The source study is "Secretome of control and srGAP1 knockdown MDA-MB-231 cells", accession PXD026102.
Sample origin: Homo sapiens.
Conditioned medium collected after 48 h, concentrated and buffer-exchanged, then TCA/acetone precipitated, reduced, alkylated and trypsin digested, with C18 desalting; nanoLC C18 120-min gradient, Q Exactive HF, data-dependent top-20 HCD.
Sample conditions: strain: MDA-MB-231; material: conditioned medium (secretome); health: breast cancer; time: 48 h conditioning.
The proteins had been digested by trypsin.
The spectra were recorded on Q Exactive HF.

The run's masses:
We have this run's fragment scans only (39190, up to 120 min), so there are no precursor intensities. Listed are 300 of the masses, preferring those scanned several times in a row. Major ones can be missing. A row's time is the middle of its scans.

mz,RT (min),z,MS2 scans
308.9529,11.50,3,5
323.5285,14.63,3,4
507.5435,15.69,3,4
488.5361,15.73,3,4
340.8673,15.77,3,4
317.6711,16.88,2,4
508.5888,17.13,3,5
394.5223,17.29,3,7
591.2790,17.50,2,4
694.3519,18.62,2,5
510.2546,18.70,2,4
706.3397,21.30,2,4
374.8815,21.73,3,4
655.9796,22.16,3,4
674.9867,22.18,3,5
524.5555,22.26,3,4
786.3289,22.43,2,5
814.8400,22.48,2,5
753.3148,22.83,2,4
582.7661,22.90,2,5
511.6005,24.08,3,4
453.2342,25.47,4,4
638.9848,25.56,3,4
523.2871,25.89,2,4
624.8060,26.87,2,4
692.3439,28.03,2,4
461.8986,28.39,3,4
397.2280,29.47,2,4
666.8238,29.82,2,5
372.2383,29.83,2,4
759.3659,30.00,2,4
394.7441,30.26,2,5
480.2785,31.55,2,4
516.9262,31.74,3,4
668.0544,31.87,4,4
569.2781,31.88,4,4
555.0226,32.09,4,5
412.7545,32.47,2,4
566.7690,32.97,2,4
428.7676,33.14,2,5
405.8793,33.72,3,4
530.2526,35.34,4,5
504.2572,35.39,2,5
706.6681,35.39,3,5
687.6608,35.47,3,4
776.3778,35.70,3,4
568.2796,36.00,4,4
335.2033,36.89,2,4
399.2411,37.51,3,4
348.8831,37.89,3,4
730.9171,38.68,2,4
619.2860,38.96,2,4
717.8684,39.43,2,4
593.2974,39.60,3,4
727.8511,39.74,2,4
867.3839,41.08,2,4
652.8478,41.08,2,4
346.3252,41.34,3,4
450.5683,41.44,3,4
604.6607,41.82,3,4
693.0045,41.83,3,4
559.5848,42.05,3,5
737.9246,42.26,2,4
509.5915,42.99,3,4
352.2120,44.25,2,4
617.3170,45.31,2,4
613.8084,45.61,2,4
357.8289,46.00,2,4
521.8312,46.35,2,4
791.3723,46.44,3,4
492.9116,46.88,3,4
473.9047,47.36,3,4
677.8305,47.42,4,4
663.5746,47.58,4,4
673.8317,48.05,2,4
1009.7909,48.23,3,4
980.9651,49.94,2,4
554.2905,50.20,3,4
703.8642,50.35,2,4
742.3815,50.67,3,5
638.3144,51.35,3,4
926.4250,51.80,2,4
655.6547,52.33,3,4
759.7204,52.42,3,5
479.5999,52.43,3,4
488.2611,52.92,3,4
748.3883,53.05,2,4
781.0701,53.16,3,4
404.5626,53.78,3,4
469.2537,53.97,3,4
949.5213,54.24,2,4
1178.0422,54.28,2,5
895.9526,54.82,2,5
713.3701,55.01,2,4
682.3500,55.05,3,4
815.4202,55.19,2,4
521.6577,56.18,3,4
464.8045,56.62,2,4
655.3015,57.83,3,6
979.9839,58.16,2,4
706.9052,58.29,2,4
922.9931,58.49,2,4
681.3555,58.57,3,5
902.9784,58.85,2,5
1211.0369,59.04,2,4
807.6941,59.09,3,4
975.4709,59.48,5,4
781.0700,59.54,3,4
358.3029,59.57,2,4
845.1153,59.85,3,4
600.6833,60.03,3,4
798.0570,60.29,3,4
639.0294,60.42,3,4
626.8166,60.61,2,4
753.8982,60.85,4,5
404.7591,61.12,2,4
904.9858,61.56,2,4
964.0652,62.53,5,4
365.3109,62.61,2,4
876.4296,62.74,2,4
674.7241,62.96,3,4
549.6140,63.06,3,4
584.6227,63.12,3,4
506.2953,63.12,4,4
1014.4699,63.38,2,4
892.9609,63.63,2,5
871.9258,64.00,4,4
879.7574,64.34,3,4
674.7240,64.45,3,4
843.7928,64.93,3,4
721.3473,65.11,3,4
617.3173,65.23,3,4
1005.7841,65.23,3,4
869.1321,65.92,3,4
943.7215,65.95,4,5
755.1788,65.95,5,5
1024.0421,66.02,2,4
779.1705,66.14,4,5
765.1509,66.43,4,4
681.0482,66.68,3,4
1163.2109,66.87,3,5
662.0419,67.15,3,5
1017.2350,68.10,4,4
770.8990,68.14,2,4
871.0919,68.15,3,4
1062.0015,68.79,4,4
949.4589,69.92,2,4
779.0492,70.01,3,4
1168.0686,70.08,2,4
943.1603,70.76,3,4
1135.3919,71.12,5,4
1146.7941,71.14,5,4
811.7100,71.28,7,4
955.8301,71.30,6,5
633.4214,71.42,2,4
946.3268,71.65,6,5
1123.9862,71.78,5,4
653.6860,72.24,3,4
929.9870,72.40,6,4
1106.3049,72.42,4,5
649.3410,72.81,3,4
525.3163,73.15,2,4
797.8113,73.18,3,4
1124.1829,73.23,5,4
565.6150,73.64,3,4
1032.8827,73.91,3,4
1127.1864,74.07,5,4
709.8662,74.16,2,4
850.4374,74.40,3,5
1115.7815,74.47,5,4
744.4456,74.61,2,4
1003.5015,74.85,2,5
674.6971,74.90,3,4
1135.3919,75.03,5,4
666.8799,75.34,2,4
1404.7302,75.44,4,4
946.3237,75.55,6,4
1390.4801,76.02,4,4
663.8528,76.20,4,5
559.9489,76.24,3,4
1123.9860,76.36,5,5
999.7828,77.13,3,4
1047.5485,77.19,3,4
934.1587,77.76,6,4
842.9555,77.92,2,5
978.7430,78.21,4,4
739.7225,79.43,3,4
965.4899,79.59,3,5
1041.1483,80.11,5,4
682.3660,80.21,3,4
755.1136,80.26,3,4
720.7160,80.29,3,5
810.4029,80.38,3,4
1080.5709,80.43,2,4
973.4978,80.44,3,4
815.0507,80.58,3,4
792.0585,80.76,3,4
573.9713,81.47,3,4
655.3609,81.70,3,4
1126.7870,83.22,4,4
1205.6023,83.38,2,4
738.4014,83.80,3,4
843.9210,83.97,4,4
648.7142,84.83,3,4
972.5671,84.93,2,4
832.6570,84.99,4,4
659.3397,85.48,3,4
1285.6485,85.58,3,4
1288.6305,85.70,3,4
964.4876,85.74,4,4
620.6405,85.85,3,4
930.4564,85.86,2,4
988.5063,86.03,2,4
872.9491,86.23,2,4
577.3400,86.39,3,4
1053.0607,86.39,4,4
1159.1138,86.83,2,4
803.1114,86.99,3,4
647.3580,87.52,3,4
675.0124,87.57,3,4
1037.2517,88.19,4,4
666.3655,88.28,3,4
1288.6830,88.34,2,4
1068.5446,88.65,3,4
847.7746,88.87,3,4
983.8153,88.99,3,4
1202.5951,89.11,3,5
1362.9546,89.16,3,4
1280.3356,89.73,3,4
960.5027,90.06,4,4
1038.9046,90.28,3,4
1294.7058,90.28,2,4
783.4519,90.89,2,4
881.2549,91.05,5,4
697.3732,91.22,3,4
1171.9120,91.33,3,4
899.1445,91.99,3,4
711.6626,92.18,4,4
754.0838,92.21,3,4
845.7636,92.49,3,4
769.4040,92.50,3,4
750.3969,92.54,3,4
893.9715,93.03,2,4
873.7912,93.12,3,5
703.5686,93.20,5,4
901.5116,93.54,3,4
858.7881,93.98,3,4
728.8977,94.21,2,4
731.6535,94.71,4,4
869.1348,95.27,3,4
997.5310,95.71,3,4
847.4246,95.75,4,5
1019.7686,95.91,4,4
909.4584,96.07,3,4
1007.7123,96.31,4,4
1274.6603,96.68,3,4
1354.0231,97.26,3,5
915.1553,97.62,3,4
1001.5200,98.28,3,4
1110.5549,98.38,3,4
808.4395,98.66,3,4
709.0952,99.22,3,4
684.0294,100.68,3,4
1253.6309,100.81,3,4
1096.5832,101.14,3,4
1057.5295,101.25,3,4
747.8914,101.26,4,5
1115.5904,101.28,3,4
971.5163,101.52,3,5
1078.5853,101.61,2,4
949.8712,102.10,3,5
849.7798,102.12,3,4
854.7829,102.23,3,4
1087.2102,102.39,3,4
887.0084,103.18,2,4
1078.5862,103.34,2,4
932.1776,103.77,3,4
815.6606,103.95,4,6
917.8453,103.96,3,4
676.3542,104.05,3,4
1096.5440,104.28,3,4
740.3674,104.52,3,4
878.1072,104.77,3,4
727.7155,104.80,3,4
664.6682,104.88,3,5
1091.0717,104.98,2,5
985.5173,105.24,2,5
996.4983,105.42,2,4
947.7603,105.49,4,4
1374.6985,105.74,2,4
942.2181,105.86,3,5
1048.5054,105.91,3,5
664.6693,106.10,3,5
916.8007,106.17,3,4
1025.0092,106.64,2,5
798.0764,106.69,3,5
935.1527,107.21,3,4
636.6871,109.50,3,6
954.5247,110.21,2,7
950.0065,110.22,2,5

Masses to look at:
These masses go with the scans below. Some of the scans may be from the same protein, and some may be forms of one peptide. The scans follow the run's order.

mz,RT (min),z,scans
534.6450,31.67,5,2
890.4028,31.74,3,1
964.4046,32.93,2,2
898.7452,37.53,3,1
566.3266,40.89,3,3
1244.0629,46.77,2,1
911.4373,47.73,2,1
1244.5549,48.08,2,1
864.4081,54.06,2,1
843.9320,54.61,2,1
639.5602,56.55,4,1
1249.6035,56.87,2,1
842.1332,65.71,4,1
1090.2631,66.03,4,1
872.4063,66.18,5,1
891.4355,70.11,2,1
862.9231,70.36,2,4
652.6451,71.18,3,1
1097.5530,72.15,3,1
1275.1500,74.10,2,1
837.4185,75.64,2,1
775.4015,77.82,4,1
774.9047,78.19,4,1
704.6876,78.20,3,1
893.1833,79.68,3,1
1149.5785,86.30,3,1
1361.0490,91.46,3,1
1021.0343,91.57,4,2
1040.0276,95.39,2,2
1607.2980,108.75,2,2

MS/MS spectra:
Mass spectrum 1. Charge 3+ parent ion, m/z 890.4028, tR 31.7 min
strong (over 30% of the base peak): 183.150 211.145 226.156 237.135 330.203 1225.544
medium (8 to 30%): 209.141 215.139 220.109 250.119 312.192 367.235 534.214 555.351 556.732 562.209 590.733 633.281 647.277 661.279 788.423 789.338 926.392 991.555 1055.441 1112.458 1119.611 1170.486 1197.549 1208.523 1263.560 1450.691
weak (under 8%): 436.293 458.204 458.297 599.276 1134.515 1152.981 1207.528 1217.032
Fragment assignments: 788.423 y7, 1134.515 y10 +C[+57.0215]AD, 1263.560 y11 +E, 1152.981 y19(2+), 1217.032 y20(2+) +K, 237.135 b2 +VH, 590.733 b9(2+), 647.277 b10(2+) +L, 1112.458 b18(2+), 1208.523 y20-NH3(2+), 209.141 a2
Hits: {"VHKEC[+57.0215]C[+57.0215]H[+57.0215]GDLLEC[+57.0215]ADDRADLAK": 0.25, "VHKEC[+57.0215]C[+57.0215]HGD[+57.0215]LLEC[+57.0215]ADDRADLAK": 0.05, "VHKE[+57.0215]C[+57.0215]C[+57.0215]HGDLLEC[+57.0215]ADDRADLAK": 0.05}
The fragments leave the site open.
Protein: Albumin (ALB, P02769, Bos taurus), a common contaminant, if the peptide is right

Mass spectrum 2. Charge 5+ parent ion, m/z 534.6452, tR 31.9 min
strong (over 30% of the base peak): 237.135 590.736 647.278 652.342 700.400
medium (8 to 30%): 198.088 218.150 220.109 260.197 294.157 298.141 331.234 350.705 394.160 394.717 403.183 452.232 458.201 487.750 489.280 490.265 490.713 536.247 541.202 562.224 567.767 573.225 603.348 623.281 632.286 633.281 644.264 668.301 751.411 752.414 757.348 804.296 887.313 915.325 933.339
Fragment assignments: -
Hits: not identified

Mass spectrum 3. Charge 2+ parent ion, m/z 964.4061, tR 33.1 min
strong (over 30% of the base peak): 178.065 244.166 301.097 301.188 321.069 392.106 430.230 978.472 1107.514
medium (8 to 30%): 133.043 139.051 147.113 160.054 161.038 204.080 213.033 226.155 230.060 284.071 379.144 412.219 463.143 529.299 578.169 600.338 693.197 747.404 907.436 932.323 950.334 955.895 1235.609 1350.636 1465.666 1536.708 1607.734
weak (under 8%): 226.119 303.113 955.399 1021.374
Fragment assignments: 147.113 y1 +K, 244.166 y2 +P, 301.188 y3 +G, 430.230 y4 +E, 529.299 y5 +V, 600.338 y6 +A, 747.404 y7 +F, 907.436 y8 +C[+57.0215], 978.472 y9 +A, 1107.514 y10 +E, 1235.609 y11 +K, 1350.636 y12 +D, 1465.666 y13 +D, 1536.708 y14 +A, 1607.734 y15 +A, 321.069 b2 +C[+57.0215]C[+57.0215], 392.106 b3 +A, 463.143 b4 +A, 578.169 b5 +D, 693.197 b6 +D, 950.334 b8 +KE, 1021.374 b9 +A, 226.155 y2-H2O, 412.219 y4-H2O, 932.323 b8-H2O, 133.043 a1, 955.399 precursor-H2O(2+), 955.895 precursor-NH3(2+), 303.113 C[+57.0215]AA internal, 379.144 AC[+57.0215]F internal
Hits: {"C[+57.0215]C[+57.0215]AADDKEAC[+57.0215]FAVEGPK": 0.99}
Protein: Albumin (ALB, P02769, Bos taurus), a common contaminant

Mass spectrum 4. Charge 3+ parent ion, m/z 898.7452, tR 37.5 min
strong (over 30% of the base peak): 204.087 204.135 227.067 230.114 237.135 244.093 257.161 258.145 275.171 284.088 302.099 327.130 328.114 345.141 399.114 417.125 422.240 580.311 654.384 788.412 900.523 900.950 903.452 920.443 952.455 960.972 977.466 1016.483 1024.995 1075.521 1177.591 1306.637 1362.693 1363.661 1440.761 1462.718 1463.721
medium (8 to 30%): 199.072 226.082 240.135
Fragment assignments: 275.171 y2 +QK, 422.240 y3 +F, 580.311 y5 +GT, 920.443 y9, 1177.591 y11 +TR, 1363.661 y12 +E[+57.0215], 1462.718 y13 +V, 788.412 y14(2+) +L, 903.452 y16(2+) +TE, 960.972 y17(2+) +D, 1024.995 y18(2+) +Q, 1075.521 y19(2+) +T, 302.099 b3 +DGE, 417.125 b4 +D, 257.161 y2-H2O, 258.145 y2-NH3, 952.455 y17-NH3(2+), 1016.483 y18-NH3(2+), 284.088 b3-H2O, 399.114 b4-H2O, 230.114 QT internal, 244.093 DQ internal, 327.130 DQT-H2O internal, 345.141 DQT internal, 1463.721 y13 isotope
Hits: {"DGEDQTQDTELVE[+57.0215]TRPAGDGTFQK": 0.65, "DGEDQTQDTELVETRPAGD[+57.0215]GTFQK": 0.05}
The fragments leave the site open.
Protein: HLA class I histocompatibility antigen, A alpha chain (HLA-A, P04439) (or a close relative), if the peptide is right

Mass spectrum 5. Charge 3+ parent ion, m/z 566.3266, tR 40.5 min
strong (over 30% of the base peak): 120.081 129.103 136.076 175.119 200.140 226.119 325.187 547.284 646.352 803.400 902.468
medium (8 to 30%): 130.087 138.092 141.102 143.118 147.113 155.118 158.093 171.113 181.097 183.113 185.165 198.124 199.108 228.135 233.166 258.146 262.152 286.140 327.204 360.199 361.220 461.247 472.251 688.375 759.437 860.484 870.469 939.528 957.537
Fragment assignments: 175.119 y1 +R, 262.152 y2 +S, 361.220 y3 +V, 547.284 y4 +E[+57.0215], 646.352 y5 +V, 759.437 y6 +L, 860.484 y7 +T, 957.537 y8 +P, 158.093 y1-NH3, 939.528 y8-H2O, 286.140 STP internal, 325.187 VPQ internal
Hits: {"KVPQVSTPTLVE[+57.0215]VSR": 0.90}
Protein: Albumin (ALB, P02769, Bos taurus), a common contaminant

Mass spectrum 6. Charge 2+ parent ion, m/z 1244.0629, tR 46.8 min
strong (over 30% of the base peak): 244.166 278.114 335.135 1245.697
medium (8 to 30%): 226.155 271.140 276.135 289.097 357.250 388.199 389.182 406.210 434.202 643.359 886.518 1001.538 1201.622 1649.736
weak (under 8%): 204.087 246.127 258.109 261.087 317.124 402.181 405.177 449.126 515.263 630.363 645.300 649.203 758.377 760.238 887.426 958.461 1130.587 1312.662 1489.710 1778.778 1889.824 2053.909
Fragment assignments: 244.166 y2 +PK, 357.250 y3 +L, 630.363 y5 +C[+57.0215]L, 886.518 y8 +KGA, 1001.538 y9 +D, 1130.587 y10 +E, 1201.622 y11 +A, 1489.710 y13 +C[+57.0215]Q, 1649.736 y14 +C[+57.0215], 1778.778 y15 +E, 2053.909 y17 +FQ, 278.114 b2 +YN, 335.135 b3 +G, 434.202 b4 +V, 226.155 y2-H2O, 1312.662 y12-NH3, 1889.824 y16-NH3, 261.087 b2-NH3, 317.124 b3-H2O, 406.210 a4, 258.109 QE internal, 271.140 NGV internal, 276.135 FQ internal, 289.097 C[+57.0215]Q internal, 402.181 GAC[+57.0215]L internal, 405.177 FQE internal, 449.126 C[+57.0215]C[+57.0215]Q internal
Hits: {"YNGVFQEC[+57.0215]C[+57.0215]QAEDKGAC[+57.0215]LLPK": 0.99}
Protein: Albumin (ALB, P02769, Bos taurus), a common contaminant

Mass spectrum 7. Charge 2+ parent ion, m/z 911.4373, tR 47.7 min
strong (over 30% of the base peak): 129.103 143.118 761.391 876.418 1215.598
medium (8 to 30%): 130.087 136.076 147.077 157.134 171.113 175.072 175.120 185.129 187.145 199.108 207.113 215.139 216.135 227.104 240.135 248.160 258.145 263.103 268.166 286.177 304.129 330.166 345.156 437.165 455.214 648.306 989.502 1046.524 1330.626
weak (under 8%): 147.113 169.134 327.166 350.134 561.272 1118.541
Fragment assignments: 175.120 y1 +R, 561.272 y5, 648.306 y6 +S, 761.391 y7 +L, 876.418 y8 +D, 989.502 y9 +I, 1118.541 y10 +E, 1215.598 y11 +P, 1330.626 y12 +D, 171.113 b2 +AV, 258.145 b3 +S, 240.135 b3-H2O, 327.166 b4-H2O, 143.118 a2, 147.077 SS-CO internal, 175.072 SS internal, 199.108 PE-CO internal, 227.104 PE internal, 263.103 FD internal, 350.134 SFD internal, 437.165 SSFD internal, 455.214 DPEI internal
Hits: {"AVSSFDPEIDLSNQSGR": 0.99}
Protein: Receptor-type tyrosine-protein phosphatase mu (PTPRM, P28827)

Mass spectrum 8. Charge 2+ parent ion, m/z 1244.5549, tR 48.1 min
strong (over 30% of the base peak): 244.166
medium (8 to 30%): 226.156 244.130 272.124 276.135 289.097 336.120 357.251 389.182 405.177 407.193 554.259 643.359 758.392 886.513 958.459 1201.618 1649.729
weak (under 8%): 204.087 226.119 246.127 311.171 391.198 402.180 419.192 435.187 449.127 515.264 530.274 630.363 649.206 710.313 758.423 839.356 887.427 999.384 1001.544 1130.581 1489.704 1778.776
Relative to scan 6, the neutral mass is about 0.98 Da heavier. Shared peaks include scan 6's y5, y8, y9, y10, y11, y13, y14 and y15. Shifted by that mass: that scan's b3 to 336.120, b4 to 435.187.
Fragment assignments: 244.166 y2 +PK, 357.251 y3 +L, 630.363 y5 +C[+57.0215]L, 758.423 y7 +GA, 886.513 y8 +K, 1001.544 y9 +D, 1130.581 y10 +E, 1201.618 y11 +A, 1489.704 y13 +C[+57.0215]Q, 1649.729 y14 +C[+57.0215], 1778.776 y15 +E, 336.120 b3 +YN[+0.9840]G, 435.187 b4 +V, 710.313 b6 +FQ, 839.356 b7 +E, 999.384 b8 +C[+57.0215], 226.156 y2-H2O, 407.193 a4, 244.130 DK internal, 272.124 N[+0.9840]GV internal, 276.135 FQ internal, 289.097 C[+57.0215]Q internal, 402.180 GAC[+57.0215]L internal, 405.177 FQE internal, 419.192 N[+0.9840]GVF internal, 449.127 C[+57.0215]C[+57.0215]Q internal
Hits: {"YN[+0.9840]GVFQEC[+57.0215]C[+57.0215]QAEDKGAC[+57.0215]LLPK": 0.95}
Protein: Albumin (ALB, P02769, Bos taurus), a common contaminant

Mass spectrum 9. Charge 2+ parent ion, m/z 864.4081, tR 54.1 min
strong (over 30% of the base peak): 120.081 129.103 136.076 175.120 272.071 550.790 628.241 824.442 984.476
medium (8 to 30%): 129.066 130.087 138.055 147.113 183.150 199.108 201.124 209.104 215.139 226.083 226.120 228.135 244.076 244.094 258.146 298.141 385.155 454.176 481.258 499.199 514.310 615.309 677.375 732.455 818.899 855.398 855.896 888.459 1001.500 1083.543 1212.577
Fragment assignments: 175.120 y1 +R, 1001.500 y7, 550.790 y8(2+) +V, 615.309 y9(2+) +E, 272.071 b2 +[-17.0265]-QC[+57.0215], 385.155 b3 +L, 499.199 b4 +N, 628.241 b5 +E, 514.310 y4-NH3, 677.375 y5-NH3, 824.442 y6-NH3, 984.476 y7-NH3, 1083.543 y8-NH3, 1212.577 y9-NH3, 244.076 a2, 855.398 precursor-H2O(2+), 855.896 precursor-NH3(2+), 201.124 SL internal, 226.083 NE-H2O internal, 228.135 LN internal, 244.094 NE internal, 120.081 imm(F), 136.076 imm(Y)
Hits: {"[-17.0265]-QC[+57.0215]LNEVC[+57.0215]FYSLRR": 0.99}
Protein: Microfibrillar-associated protein 2 (MFAP2, P55001)

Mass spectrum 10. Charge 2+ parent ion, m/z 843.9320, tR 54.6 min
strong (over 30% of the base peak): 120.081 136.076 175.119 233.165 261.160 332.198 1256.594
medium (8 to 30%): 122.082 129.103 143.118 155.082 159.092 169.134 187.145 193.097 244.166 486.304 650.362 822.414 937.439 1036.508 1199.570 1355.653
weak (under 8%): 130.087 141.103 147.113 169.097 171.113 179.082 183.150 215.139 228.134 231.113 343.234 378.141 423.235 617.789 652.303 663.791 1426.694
Fragment assignments: 175.119 y1 +R, 650.362 y5, 822.414 y6 +D[+57.0215], 937.439 y7 +D, 1036.508 y8 +V, 1199.570 y9 +Y, 1256.594 y10 +G, 1355.653 y11 +V, 1426.694 y12 +A, 261.160 b2 +FI, 332.198 b3 +A, 233.165 a2, 143.118 AV-CO internal, 171.113 AV internal, 228.134 AVG internal, 120.081 imm(F), 136.076 imm(Y)
Hits: {"FIAVGYVDD[+57.0215]TQFVR": 0.75}
Protein: HLA class I histocompatibility antigen, A alpha chain (HLA-A, P04439), if the peptide is right

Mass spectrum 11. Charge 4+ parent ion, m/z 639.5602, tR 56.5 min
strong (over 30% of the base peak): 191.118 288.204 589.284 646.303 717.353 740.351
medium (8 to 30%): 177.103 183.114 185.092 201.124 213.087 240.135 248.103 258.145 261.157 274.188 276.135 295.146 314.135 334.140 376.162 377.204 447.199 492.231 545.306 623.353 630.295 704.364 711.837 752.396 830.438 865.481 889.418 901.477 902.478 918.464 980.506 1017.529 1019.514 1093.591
Fragment assignments: 377.204 y3 +TEK, 492.231 y4 +D, 589.284 y5 +P, 295.146 y5(2+), 334.140 b3 +AFD, 704.364 b6 +EKL, 740.351 b12(2+), 258.145 y2-H2O, 191.118 a2, 314.135 PDT internal
Hits: {"AFDEKLFTFH[+57.0215]ADIC[+57.0215]TLPDTEK": 0.25, "[+57.0215]-AFDEKLFTFHADIC[+57.0215]TLPDTEK": 0.05, "AFDEKLFTFHAD[+57.0215]IC[+57.0215]TLPDTEK": 0.05}
The fragments leave the site open.
Protein: Albumin (ALB, P02769, Bos taurus), a common contaminant, if the peptide is right

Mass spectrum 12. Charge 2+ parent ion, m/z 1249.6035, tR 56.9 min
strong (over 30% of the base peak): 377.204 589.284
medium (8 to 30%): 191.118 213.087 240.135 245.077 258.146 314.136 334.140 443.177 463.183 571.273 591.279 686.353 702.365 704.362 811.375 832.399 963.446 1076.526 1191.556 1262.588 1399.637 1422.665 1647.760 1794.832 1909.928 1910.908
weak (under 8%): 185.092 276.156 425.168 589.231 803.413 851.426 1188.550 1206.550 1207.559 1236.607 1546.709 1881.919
Fragment assignments: 276.156 y2 +EK, 377.204 y3 +T, 589.284 y5 +PD, 702.365 y6 +L, 803.413 y7 +T, 963.446 y8 +C[+57.0215], 1076.526 y9 +I, 1191.556 y10 +D, 1262.588 y11 +A, 1399.637 y12 +H, 1546.709 y13 +F, 1647.760 y14 +T, 1794.832 y15 +F, 334.140 b3 +AFD, 463.183 b4 +E, 591.279 b5 +K, 704.362 b6 +L, 851.426 b7 +F, 1236.607 b10 +TFH, 1422.665 b12 +AD, 1909.928 b16, 258.146 y2-H2O, 571.273 y5-H2O, 686.353 b6-H2O, 191.118 a2, 1881.919 a16, 185.092 PD-CO internal, 213.087 PD internal, 245.077 DE internal, 314.136 PDT internal, 443.177 PDTE internal
Hits: {"AFDEKLFTFHADIC[+57.0215]TLPDTEK": 0.99}
Protein: Albumin (ALB, P02769, Bos taurus), a common contaminant

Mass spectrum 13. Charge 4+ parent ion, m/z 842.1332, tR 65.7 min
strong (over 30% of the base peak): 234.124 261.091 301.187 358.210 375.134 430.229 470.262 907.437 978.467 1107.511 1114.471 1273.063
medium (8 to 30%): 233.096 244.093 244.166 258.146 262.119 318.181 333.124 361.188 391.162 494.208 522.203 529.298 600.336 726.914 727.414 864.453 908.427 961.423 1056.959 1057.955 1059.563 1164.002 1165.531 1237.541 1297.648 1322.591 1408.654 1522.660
Fragment assignments: 244.166 y2 +PK, 301.187 y3 +G, 430.229 y4 +E, 529.298 y5 +V, 600.336 y6 +A, 907.437 y8 +C[+57.0215]F, 978.467 y9 +A, 1107.511 y10 +E, 1522.660 y13 +DDK[+57.0215], 1056.959 y18(2+), 1114.471 y19(2+) +D, 1164.002 y20(2+) +V, 1237.541 y21(2+) +F, 1273.063 y22(2+) +A, 1322.591 y23(2+) +V, 233.096 ME-CO internal, 234.124 NF-CO internal, 244.093 EN internal, 261.091 ME internal, 262.119 NF internal, 318.181 FVA internal, 361.188 NFV internal, 375.134 MEN internal, 391.162 ENF internal, 522.203 MENF internal
Hits: {"TVMENFVAFVDKC[+57.0215]C[+57.0215]AADDK[+57.0215]EAC[+57.0215]FAVEGPK": 0.25, "TVMENFVAFVDKC[+57.0215]C[+57.0215]AADD[+57.0215]KEAC[+57.0215]FAVEGPK": 0.20, "TVMENFVAFVDKC[+57.0215]C[+57.0215]AAD[+57.0215]DKEAC[+57.0215]FAVEGPK": 0.20, "TVMENFVAFVDK[+57.0215]C[+57.0215]C[+57.0215]AADDKEAC[+57.0215]FAVEGPK": 0.10}
The fragments leave the site open.
Protein: Albumin (ALB, P02769, Bos taurus), a common contaminant, if the peptide is right

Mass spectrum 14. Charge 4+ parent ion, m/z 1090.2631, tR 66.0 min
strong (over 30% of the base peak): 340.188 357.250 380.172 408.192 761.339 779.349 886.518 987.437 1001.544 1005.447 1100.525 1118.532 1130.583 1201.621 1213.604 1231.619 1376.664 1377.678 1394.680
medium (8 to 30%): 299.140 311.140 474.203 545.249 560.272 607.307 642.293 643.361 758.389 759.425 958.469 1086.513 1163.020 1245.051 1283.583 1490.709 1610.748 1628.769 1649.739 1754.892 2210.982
Relative to scan 8, this peptide measures about 1869.93 Da heavier. Shared peaks include scan 8's y3, y8, y9, y10, y11 and y14.
Fragment assignments: 357.250 y3 +LPK, 886.518 y8, 1001.544 y9 +D, 1130.583 y10 +E, 1201.621 y11 +A, 1649.739 y14 +C[+57.0215]C[+57.0215]Q, 1163.020 y20(2+), 545.249 b4, 779.349 b6 +YA, 1005.447 b8 +PE, 1118.532 b9 +L, 1231.619 b10 +L, 1394.680 b11 +Y, 1628.769 b13 +YA, 380.172 b3-H2O, 761.339 b6-H2O, 987.437 b8-H2O, 1100.525 b9-H2O, 1213.604 b10-H2O, 607.307 b10-H2O(2+), 1376.664 b11-H2O, 1610.748 b13-H2O, 311.140 YF internal, 340.188 PEL internal, 408.192 PYF internal, 474.203 YFY internal, 642.293 PYFYA internal, 1377.678 b11-H2O isotope
Hits: {"HPYFYAPELLYYANKYN[+0.9840]GVFQEC[+57.0215]C[+57.0215]QAEDKGAC[+57.0215]LLPK": 0.80}
Protein: Albumin (ALB, P02769, Bos taurus), a common contaminant, if the peptide is right

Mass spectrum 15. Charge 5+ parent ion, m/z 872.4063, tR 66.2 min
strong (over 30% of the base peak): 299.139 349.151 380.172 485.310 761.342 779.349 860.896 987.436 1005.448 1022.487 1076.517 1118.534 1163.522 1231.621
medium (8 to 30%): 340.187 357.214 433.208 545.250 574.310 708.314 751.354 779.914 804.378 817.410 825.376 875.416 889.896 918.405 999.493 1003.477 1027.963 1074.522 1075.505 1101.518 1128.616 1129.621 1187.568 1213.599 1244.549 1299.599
Fragment assignments: 825.376 y14(2+), 889.896 y15(2+) +E, 1244.549 y21(2+), 545.250 b4, 708.314 b5 +Y, 779.349 b6 +A, 1005.448 b8 +PE, 1118.534 b9 +L, 1231.621 b10 +L, 1299.599 y22-H2O(2+), 380.172 b3-H2O, 761.342 b6-H2O, 987.436 b8-H2O, 1213.599 b10-H2O, 751.354 a6, 340.187 PEL internal, 349.151 YAN internal
Hits: {"HPYFYAPELLYYANKYN[+0.9840]GVFQEC[+57.0215]C[+57.0215]QAEDKGAC[+57.0215]LLPK": 0.55, "HPYFYAPELLYYANKYNGVFQ[+0.9840]EC[+57.0215]C[+57.0215]QAEDKGAC[+57.0215]LLPK": 0.25}
The fragments leave the site open.
Protein: Albumin (ALB, P02769, Bos taurus), a common contaminant

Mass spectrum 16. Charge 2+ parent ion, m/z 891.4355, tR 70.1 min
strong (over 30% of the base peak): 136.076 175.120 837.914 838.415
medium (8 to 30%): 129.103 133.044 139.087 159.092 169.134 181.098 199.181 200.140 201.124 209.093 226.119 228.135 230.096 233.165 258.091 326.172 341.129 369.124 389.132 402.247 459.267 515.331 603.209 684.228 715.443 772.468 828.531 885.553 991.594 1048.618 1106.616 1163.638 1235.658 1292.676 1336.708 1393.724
Fragment assignments: 175.120 y1 +R, 402.247 y3 +LN, 515.331 y4 +I, 715.443 y6 +SL, 828.531 y7 +L, 991.594 y8 +Y, 1106.616 y9 +D, 1292.676 y10 +E[+57.0215], 1393.724 y11 +T, 389.132 b3 +MPC[+57.0215], 133.044 imm(C(cam)), 136.076 imm(Y)
Hits: {"MPC[+57.0215]TE[+57.0215]DYLSLILNR": 0.30, "[+57.0215]-MPC[+57.0215]TEDYLSLILNR": 0.25, "MPC[+57.0215]TED[+57.0215]YLSLILNR": 0.15}
The fragments leave the site open.
Protein: Albumin (ALB, P02769, Bos taurus), a common contaminant, if the peptide is right

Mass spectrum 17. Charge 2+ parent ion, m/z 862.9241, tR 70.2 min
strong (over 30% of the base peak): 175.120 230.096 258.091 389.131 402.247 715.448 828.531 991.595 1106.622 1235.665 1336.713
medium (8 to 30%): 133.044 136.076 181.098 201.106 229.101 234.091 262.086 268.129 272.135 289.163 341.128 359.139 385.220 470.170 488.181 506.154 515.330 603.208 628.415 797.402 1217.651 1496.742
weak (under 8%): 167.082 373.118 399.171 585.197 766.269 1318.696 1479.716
Fragment assignments: 175.120 y1 +R, 289.163 y2 +N, 402.247 y3 +L, 515.330 y4 +I, 628.415 y5 +L, 715.448 y6 +S, 828.531 y7 +L, 991.595 y8 +Y, 1106.622 y9 +D, 1235.665 y10 +E, 1336.713 y11 +T, 1496.742 y12 +C[+57.0215], 797.402 y13(2+) +P, 229.101 b2 +MP, 389.131 b3 +C[+57.0215], 272.135 y2-NH3, 385.220 y3-NH3, 1217.651 y10-H2O, 1318.696 y11-H2O, 1479.716 y12-NH3, 201.106 a2, 230.096 PC[+57.0215]-CO internal, 234.091 C[+57.0215]T-CO internal, 258.091 PC[+57.0215] internal, 262.086 C[+57.0215]T internal, 341.128 PC[+57.0215]T-H2O internal, 359.139 PC[+57.0215]T internal, 488.181 PC[+57.0215]TE internal, 506.154 C[+57.0215]TED internal, 603.208 PC[+57.0215]TED internal, 766.269 PC[+57.0215]TEDY internal, 133.044 imm(C(cam)), 136.076 imm(Y)
Hits: {"MPC[+57.0215]TEDYLSLILNR": 0.99}
Protein: Albumin (ALB, P02769, Bos taurus), a common contaminant

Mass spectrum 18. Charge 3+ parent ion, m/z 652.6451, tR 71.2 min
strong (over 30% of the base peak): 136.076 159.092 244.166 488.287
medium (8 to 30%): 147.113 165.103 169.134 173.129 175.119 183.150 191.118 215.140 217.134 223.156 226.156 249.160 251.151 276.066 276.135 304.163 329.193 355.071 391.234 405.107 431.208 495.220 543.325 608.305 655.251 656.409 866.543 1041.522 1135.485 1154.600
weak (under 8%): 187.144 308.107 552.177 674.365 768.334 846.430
Fragment assignments: 147.113 y1 +K, 244.166 y2 +P, 391.234 y3 +F, 488.287 y4 +P, 674.365 y5 +W, 1041.522 y8 +YGF, 1154.600 y9 +L, 308.107 b2 +FC[+57.0215], 552.177 b4 +DE, 1135.485 b9, 226.156 y2-H2O, 223.156 IH-CO internal, 251.151 IH internal, 276.066 C[+57.0215]D internal, 405.107 C[+57.0215]DE internal, 431.208 FWP internal, 495.220 DEIH internal, 136.076 imm(Y), 159.092 imm(W)
Hits: {"FC[+57.0215]DEIHLYGFWPFPK": 0.99}
Protein: CMP-N-acetylneuraminate-poly-alpha-2,8-sialyltransferase (ST8SIA4, Q92187)

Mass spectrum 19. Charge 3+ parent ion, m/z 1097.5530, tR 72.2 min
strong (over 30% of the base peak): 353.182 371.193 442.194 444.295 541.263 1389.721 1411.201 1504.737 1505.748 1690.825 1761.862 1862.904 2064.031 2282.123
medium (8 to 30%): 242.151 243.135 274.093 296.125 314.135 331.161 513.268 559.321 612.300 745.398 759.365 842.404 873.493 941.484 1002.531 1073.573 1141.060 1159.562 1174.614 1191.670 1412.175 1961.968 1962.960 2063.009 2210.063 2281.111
Fragment assignments: 444.295 y4, 559.321 y5 +D, 745.398 y6 +W, 873.493 y7 +K, 1002.531 y8 +E, 1073.573 y9 +A, 1174.614 y10 +T, 1389.721 y12 +SQ, 1504.737 y13 +D, 1690.825 y14 +W, 1761.862 y15 +A, 1862.904 y16 +T, 1961.968 y17 +V, 2063.009 y18 +T, 2210.063 y19 +F, 2281.111 y20 +A, 1141.060 y20(2+), 1411.201 y25(2+), 243.135 b2 +EL, 371.193 b3 +Q, 353.182 b3-H2O, 242.151 LQ internal, 296.125 PSE-H2O internal, 314.135 PSE internal, 442.194 PSEQ internal, 541.263 PSEQV internal, 612.300 PSEQVA internal, 1505.748 y13 isotope, 1962.960 y17 isotope, 2282.123 y20 isotope
Hits: {"ELQVPSEQVAFTVTAWDSQTAEKWDAVVR": 0.99}
Protein: Cadherin-4 (CDH4, P55283)

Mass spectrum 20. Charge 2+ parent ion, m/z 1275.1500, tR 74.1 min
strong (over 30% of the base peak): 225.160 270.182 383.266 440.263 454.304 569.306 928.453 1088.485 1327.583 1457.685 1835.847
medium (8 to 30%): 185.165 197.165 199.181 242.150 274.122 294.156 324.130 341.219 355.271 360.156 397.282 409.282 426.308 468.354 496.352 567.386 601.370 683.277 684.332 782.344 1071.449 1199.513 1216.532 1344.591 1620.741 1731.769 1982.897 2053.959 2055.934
Fragment assignments: 440.263 y3 +H[+57.0215]VK, 569.306 y4 +E, 684.332 y5 +D, 928.453 y7 +PF, 1088.485 y8 +C[+57.0215], 1216.532 y9 +Q, 1344.591 y10 +Q, 1457.685 y11 +L, 1620.741 y12 +Y, 1835.847 y14 +SQ, 1982.897 y15 +F, 2053.959 y16 +A, 270.182 b3 +GLV, 383.266 b4 +L, 496.352 b5 +I, 567.386 b6 +A, 1071.449 y8-NH3, 1199.513 y9-NH3, 1327.583 y10-NH3, 1731.769 y13-NH3, 355.271 a4, 468.354 a5, 242.150 LQ internal, 294.156 H[+57.0215]V internal, 324.130 EH[+57.0215] internal, 360.156 PFD internal, 397.282 VLIA internal, 683.277 PFDEH[+57.0215] internal, 782.344 PFDEH[+57.0215]V internal
Hits: {"GLVLIAFSQYLQQC[+57.0215]PFDEH[+57.0215]VK": 0.70}
Protein: Albumin (ALB, P02769, Bos taurus), a common contaminant, if the peptide is right

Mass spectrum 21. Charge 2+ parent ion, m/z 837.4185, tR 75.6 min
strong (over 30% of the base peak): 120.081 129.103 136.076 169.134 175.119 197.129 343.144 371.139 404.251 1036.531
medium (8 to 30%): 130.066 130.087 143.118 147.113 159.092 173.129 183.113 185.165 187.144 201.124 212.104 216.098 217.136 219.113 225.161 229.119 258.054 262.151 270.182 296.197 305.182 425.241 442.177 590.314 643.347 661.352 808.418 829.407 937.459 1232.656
Fragment assignments: 147.113 y1 +K, 305.182 y3 +GT, 404.251 y4 +V, 590.314 y6 +AD, 661.352 y7 +A, 808.418 y8 +F, 937.459 y9 +E, 1036.531 y10 +V, 1232.656 y12 +PV, 258.054 b2 +C[+57.0215]N[-17.0265], 371.139 b3 +L, 442.177 b4 +A, 129.103 y1-H2O, 130.087 y1-NH3, 643.347 y7-H2O, 343.144 a3, 169.134 PV-CO internal, 197.129 PV internal, 201.124 VE-CO internal, 219.113 FA internal, 229.119 VE internal, 296.197 PVV internal, 425.241 PVVE internal, 120.081 imm(F)
Hits: {"C[+57.0215]N[-17.0265]LAPVVEFAADVGTK": 0.75}
Protein: CMP-N-acetylneuraminate-poly-alpha-2,8-sialyltransferase (ST8SIA4, Q92187), if the peptide is right

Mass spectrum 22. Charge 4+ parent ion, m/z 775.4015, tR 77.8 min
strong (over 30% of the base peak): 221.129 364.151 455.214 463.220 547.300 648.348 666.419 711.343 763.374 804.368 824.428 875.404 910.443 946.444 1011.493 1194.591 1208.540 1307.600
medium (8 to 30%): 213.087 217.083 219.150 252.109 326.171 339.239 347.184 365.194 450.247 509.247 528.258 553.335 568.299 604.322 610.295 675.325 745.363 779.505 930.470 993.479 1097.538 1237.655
Fragment assignments: 450.247 y4, 547.300 y5 +P, 648.348 y6 +T, 763.374 y7 +D, 910.443 y8 +F, 1011.493 y9 +T, 1237.655 y11 +LI, 252.109 b2 +HN, 365.194 b3 +L, 528.258 b4 +Y, 675.325 b5 +F, 804.368 b6 +E, 875.404 b7 +A, 946.444 b8 +A, 1208.540 b10 +FD, 1307.600 b11 +V, 930.470 b16(2+), 745.363 y7-H2O, 993.479 y9-H2O, 347.184 b3-H2O, 217.083 DT internal, 339.239 PLK internal, 364.151 TFD internal, 553.335 PLKVD internal, 666.419 PLKVDL internal
Hits: {"HNLYFEAAFDVPLKVDLITFDTPFAGR picked at isotope +2": 0.99}
Protein: Biotinidase (BTD, P43251)

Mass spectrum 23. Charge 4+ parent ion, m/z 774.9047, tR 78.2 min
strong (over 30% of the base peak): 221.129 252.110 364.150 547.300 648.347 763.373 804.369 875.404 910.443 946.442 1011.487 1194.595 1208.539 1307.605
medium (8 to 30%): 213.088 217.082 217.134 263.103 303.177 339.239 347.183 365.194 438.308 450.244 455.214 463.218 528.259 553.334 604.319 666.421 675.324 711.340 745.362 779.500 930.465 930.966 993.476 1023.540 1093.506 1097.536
Fragment assignments: 303.177 y3 +AGR, 450.244 y4 +F, 547.300 y5 +P, 648.347 y6 +T, 763.373 y7 +D, 910.443 y8 +F, 1011.487 y9 +T, 252.110 b2 +HN, 365.194 b3 +L, 528.259 b4 +Y, 675.324 b5 +F, 804.369 b6 +E, 875.404 b7 +A, 946.442 b8 +A, 1093.506 b9 +F, 1208.539 b10 +D, 1307.605 b11 +V, 930.465 b16(2+), 745.362 y7-H2O, 993.476 y9-H2O, 347.183 b3-H2O, 217.082 DT internal, 263.103 FD internal, 339.239 PLK internal, 364.150 TFD internal, 438.308 VPLK internal, 553.334 PLKVD internal, 666.421 PLKVDL internal, 930.966 b16(2+) isotope
Hits: {"HNLYFEAAFDVPLKVDLITFDTPFAGR": 0.99}
Protein: Biotinidase (BTD, P43251)

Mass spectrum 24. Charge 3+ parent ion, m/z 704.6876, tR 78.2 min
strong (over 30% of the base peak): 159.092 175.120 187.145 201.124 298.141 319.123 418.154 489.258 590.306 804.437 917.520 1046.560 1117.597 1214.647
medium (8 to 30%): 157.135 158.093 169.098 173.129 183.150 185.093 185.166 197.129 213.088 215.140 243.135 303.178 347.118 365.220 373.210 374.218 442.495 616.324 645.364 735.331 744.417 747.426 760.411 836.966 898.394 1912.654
Fragment assignments: 175.120 y1 +R, 303.178 y2 +Q, 489.258 y3 +W, 590.306 y4 +T, 804.437 y6 +TL, 917.520 y7 +I, 1046.560 y8 +E, 1117.597 y9 +A, 1214.647 y10 +P, 347.118 b2 +C[+57.0215]W, 418.154 b3 +A, 735.331 b6 +LGF, 898.394 b7 +Y, 158.093 y1-NH3, 319.123 a2, 169.098 PA internal, 187.145 IT-CO internal, 197.129 IT-H2O internal, 215.140 IT internal, 243.135 EI internal, 298.141 PAE internal, 159.092 imm(W)
Hits: {"C[+57.0215]WALGFYPAEITLTWQR": 0.99}
Protein: HLA class I histocompatibility antigen, A alpha chain (HLA-A, P04439) (or a close relative)

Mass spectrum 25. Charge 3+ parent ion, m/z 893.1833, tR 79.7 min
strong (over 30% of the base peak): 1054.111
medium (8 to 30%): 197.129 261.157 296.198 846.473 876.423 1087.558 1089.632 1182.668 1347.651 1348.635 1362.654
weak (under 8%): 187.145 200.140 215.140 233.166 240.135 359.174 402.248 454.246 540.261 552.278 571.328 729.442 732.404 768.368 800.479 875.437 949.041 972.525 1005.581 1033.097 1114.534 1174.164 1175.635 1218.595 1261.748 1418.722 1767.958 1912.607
Fragment assignments: 402.248 y3 +QVR, 846.473 y7, 1175.635 y10 +LTD, 949.041 y16(2+), 1005.581 y17(2+) +L, 1054.111 y18(2+) +P, 1089.632 y19(2+) +A, 1182.668 y20(2+) +W, 215.140 b2 +LT, 571.328 b5 +VWA, 1174.164 y20-NH3(2+), 197.129 b2-H2O, 296.198 b3-H2O, 187.145 a2, 454.246 VWAP internal
Hits: {"LTVWAPLLPLRIELTDTTLEQVR": 0.90}
Protein: Transmembrane protein 132A (TMEM132A, Q24JP5)
Probably co-isolated: RLFAQLAGDDMEVSATELMNILNK/3 at m/z 893.79, with 261.157 y2, 729.442 b6, 800.479 b7, 972.525 b9, 1087.558 b10, 1218.595 b11

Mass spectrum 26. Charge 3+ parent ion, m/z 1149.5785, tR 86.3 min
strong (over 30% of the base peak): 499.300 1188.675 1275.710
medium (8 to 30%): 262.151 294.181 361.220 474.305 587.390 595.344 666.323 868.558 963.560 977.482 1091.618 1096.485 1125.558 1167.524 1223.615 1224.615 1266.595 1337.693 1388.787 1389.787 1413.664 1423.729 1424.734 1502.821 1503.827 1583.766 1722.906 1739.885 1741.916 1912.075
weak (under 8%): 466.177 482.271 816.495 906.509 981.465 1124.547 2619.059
Fragment assignments: 262.151 y2 +SR, 361.220 y3 +V, 474.305 y4 +L, 587.390 y5 +L, 816.495 y7 +TQ, 963.560 y8 +F, 1091.618 y9 +Q, 1188.675 y10 +P, 1275.710 y11 +S, 1388.787 y12 +L, 1502.821 y13 +N, 1722.906 y15 +GY, 466.177 MGYN internal, 1389.787 y12 isotope, 1503.827 y13 isotope
Hits: {"SGSISYTELQQALSQMGYNLSPQFTQLLVSR": 0.90}
Protein: Peflin (PEF1, Q9UBV8)

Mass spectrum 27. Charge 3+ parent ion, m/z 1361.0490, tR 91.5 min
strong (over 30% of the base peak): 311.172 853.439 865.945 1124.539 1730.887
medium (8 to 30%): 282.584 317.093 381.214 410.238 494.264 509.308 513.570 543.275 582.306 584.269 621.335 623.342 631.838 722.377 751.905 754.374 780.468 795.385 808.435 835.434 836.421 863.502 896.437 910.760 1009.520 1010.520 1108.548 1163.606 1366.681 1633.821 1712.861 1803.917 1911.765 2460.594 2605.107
Fragment assignments: 381.214 y3 +SFK, 623.342 y5 +LE, 795.385 y7 +GD, 896.437 y8 +T, 1009.520 y9 +L, 1124.539 y10 +D, 1366.681 y12 +EL, 1633.821 y15 +GPL, 1730.887 y16 +P, 865.945 y16(2+), 543.275 b6, 754.374 b8 +PN, 853.439 b9 +V, 1163.606 b12 +PNV, 1712.861 y16-H2O, 410.238 b5-H2O, 835.434 b9-H2O, 836.421 b9-NH3, 311.172 PNV internal, 494.264 PGPLE internal, 509.308 PNVVV internal, 621.335 PNVPNV internal, 1010.520 y9 isotope
Hits: {"VAVSADPNVPNVVVTGLTLVC[+57.0215]SSAPGPLELDLTGDLESFK": 0.90}
Protein: Rho GDP-dissociation inhibitor 1 (ARHGDIA, P52565)

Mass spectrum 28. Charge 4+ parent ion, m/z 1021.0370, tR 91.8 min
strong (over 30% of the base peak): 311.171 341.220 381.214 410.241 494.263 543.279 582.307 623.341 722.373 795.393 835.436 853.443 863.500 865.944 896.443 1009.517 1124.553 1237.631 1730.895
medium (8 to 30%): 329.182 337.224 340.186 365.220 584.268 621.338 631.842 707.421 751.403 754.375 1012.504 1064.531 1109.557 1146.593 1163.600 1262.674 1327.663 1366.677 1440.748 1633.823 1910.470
The same neutral mass as scan 27, at another charge and at about the same time. Shared peaks include that scan's y7, y8, y9, y10, y12, y15, y16 and y16(2+).
Fragment assignments: 381.214 y3 +SFK, 623.341 y5 +LE, 795.393 y7 +GD, 896.443 y8 +T, 1009.517 y9 +L, 1124.553 y10 +D, 1237.631 y11 +L, 1366.677 y12 +E, 1633.823 y15 +GPL, 1730.895 y16 +P, 865.944 y16(2+), 543.279 b6, 754.375 b8 +PN, 853.443 b9 +V, 1064.531 b11 +PN, 1163.600 b12 +V, 1262.674 b13 +V, 410.241 b5-H2O, 835.436 b9-H2O, 1146.593 b12-NH3, 311.171 PNV internal, 329.182 AVSA internal, 340.186 PLE internal, 365.220 PGPL internal, 494.263 PGPLE internal, 621.338 PNVPNV internal
Hits: {"VAVSADPNVPNVVVTGLTLVC[+57.0215]SSAPGPLELDLTGDLESFK": 0.90}
Protein: Rho GDP-dissociation inhibitor 1 (ARHGDIA, P52565)

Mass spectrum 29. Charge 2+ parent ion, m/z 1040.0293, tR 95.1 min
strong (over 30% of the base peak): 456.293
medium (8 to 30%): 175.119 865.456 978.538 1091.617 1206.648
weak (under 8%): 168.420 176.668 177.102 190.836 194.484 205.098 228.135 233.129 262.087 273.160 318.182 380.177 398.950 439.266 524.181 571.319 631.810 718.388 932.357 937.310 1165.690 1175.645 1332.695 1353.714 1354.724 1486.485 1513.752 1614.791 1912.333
Fragment assignments: 175.119 y1 +R, 456.293 y4 +PAI, 571.319 y5 +D, 718.388 y6 +F, 865.456 y7 +F, 978.538 y8 +L, 1091.617 y9 +I, 1206.648 y10 +D, 1353.714 y11 +F, 1513.752 y12 +C[+57.0215], 1614.791 y13 +T, 205.098 b2 +FG, 318.182 b3 +I, 439.266 y4-NH3, 177.102 a2, 262.087 TC[+57.0215] internal, 524.181 TC[+57.0215]FD internal, 1354.724 y11 isotope
Hits: {"FGIFTC[+57.0215]FDILFFDPAIR": 0.99}
Protein: Biotinidase (BTD, P43251)

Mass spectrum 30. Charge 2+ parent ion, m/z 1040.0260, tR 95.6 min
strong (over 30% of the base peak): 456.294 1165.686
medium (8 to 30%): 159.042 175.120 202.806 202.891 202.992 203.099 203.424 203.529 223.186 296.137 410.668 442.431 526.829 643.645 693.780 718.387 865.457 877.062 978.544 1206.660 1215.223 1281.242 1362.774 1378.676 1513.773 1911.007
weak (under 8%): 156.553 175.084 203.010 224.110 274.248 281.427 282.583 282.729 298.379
The same precursor as scan 29 and at about the same time. Recurring here: that scan's y1, y4, y6, y7, y8, y10 and y12.
Fragment assignments: 175.120 y1 +R, 456.294 y4 +PAI, 718.387 y6 +FD, 865.457 y7 +F, 978.544 y8 +L, 1206.660 y10 +DI, 1513.773 y12 +C[+57.0215]F
Hits: {"FGIFTC[+57.0215]FDILFFDPAIR": 0.90}
Protein: Biotinidase (BTD, P43251)

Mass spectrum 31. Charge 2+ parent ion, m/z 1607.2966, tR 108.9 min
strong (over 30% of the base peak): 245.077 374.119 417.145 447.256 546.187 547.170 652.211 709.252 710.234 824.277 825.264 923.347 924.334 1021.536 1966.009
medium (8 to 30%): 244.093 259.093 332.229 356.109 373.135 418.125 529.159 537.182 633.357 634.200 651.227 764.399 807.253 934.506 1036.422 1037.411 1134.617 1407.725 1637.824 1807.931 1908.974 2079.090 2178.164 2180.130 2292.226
Fragment assignments: 332.229 y3 +GKK, 418.125 b3 +[+42.0106]-MDE, 547.170 b4 +E, 710.234 b5 +Y, 825.264 b6 +D, 924.334 b7 +V, 1037.411 b8 +I, 529.159 b4-H2O, 807.253 b6-H2O, 356.109 DEE-H2O internal, 374.119 DEE internal, 537.182 DEEY internal
Hits: {"[+42.0106]-MDEEYDVIVLGTGLTEC[+57.0215]ILSGIMSVNGKK": 0.90}
Protein: Rab GDP dissociation inhibitor alpha (GDI1, P31150)

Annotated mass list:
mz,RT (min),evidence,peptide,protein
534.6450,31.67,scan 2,unassigned,-
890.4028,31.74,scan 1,VHKEC[+57.0215]C[+57.0215]H[+57.0215]GDLLEC[+57.0215]ADDRADLAK (only a guess),"ALB of Bos taurus, a contaminant, if the peptide is right"
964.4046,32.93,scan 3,C[+57.0215]C[+57.0215]AADDKEAC[+57.0215]FAVEGPK,"ALB of Bos taurus, a contaminant"
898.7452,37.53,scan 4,DGEDQTQDTELVE[+57.0215]TRPAGDGTFQK (uncertain),"HLA-A (or a close relative), if the peptide is right"
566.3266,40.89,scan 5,KVPQVSTPTLVE[+57.0215]VSR,"ALB of Bos taurus, a contaminant"
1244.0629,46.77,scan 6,YNGVFQEC[+57.0215]C[+57.0215]QAEDKGAC[+57.0215]LLPK,"ALB of Bos taurus, a contaminant"
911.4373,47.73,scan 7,AVSSFDPEIDLSNQSGR,PTPRM
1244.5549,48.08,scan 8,YN[+0.9840]GVFQEC[+57.0215]C[+57.0215]QAEDKGAC[+57.0215]LLPK,"ALB of Bos taurus, a contaminant"
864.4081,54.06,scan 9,[-17.0265]-QC[+57.0215]LNEVC[+57.0215]FYSLRR,MFAP2
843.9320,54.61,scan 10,FIAVGYVDD[+57.0215]TQFVR (uncertain),"HLA-A, if the peptide is right"
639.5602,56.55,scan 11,AFDEKLFTFH[+57.0215]ADIC[+57.0215]TLPDTEK (only a guess),"ALB of Bos taurus, a contaminant, if the peptide is right"
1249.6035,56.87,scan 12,AFDEKLFTFHADIC[+57.0215]TLPDTEK,"ALB of Bos taurus, a contaminant"
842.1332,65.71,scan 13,TVMENFVAFVDKC[+57.0215]C[+57.0215]AADDK[+57.0215]EAC[+57.0215]FAVEGPK (only a guess),"ALB of Bos taurus, a contaminant, if the peptide is right"
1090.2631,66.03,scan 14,HPYFYAPELLYYANKYN[+0.9840]GVFQEC[+57.0215]C[+57.0215]QAEDKGAC[+57.0215]LLPK (uncertain),"ALB of Bos taurus, a contaminant, if the peptide is right"
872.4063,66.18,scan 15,HPYFYAPELLYYANKYN[+0.9840]GVFQEC[+57.0215]C[+57.0215]QAEDKGAC[+57.0215]LLPK (site uncertain),"ALB of Bos taurus, a contaminant"
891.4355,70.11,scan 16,MPC[+57.0215]TE[+57.0215]DYLSLILNR (only a guess),"ALB of Bos taurus, a contaminant, if the peptide is right"
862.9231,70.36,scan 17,MPC[+57.0215]TEDYLSLILNR,"ALB of Bos taurus, a contaminant"
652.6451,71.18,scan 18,FC[+57.0215]DEIHLYGFWPFPK,ST8SIA4
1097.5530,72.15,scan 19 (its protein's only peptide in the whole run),ELQVPSEQVAFTVTAWDSQTAEKWDAVVR,CDH4 (rests on one peptide)
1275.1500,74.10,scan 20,GLVLIAFSQYLQQC[+57.0215]PFDEH[+57.0215]VK (uncertain),"ALB of Bos taurus, a contaminant, if the peptide is right"
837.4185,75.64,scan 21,C[+57.0215]N[-17.0265]LAPVVEFAADVGTK (uncertain),"ST8SIA4, if the peptide is right"
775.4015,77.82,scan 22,HNLYFEAAFDVPLKVDLITFDTPFAGR picked at isotope +2,BTD
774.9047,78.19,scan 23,HNLYFEAAFDVPLKVDLITFDTPFAGR,BTD
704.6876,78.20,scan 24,C[+57.0215]WALGFYPAEITLTWQR,HLA-A (or a close relative)
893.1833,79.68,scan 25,LTVWAPLLPLRIELTDTTLEQVR,TMEM132A
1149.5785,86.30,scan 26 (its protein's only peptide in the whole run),SGSISYTELQQALSQMGYNLSPQFTQLLVSR,PEF1 (rests on one peptide)
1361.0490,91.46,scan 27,VAVSADPNVPNVVVTGLTLVC[+57.0215]SSAPGPLELDLTGDLESFK,ARHGDIA
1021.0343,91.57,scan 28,VAVSADPNVPNVVVTGLTLVC[+57.0215]SSAPGPLELDLTGDLESFK,ARHGDIA
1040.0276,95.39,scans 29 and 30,FGIFTC[+57.0215]FDILFFDPAIR,BTD
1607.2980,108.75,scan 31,[+42.0106]-MDEEYDVIVLGTGLTEC[+57.0215]ILSGIMSVNGKK,GDI1

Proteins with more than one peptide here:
- Scans 3, 5, 6, 8, 12, 15 and 17: 6 peptides of Albumin (ALB, P02769, Bos taurus), a common contaminant. These scans cover residues 169-204, 437-451, 469-482, 524-544 and 581-597 of its 607 residues. Scans 1, 11, 13, 14, 16 and 20 may belong here too.
- Scans 22, 23, 29 and 30: 2 peptides of Biotinidase (BTD, P43251). These scans cover residues 213-256 of its 543 residues.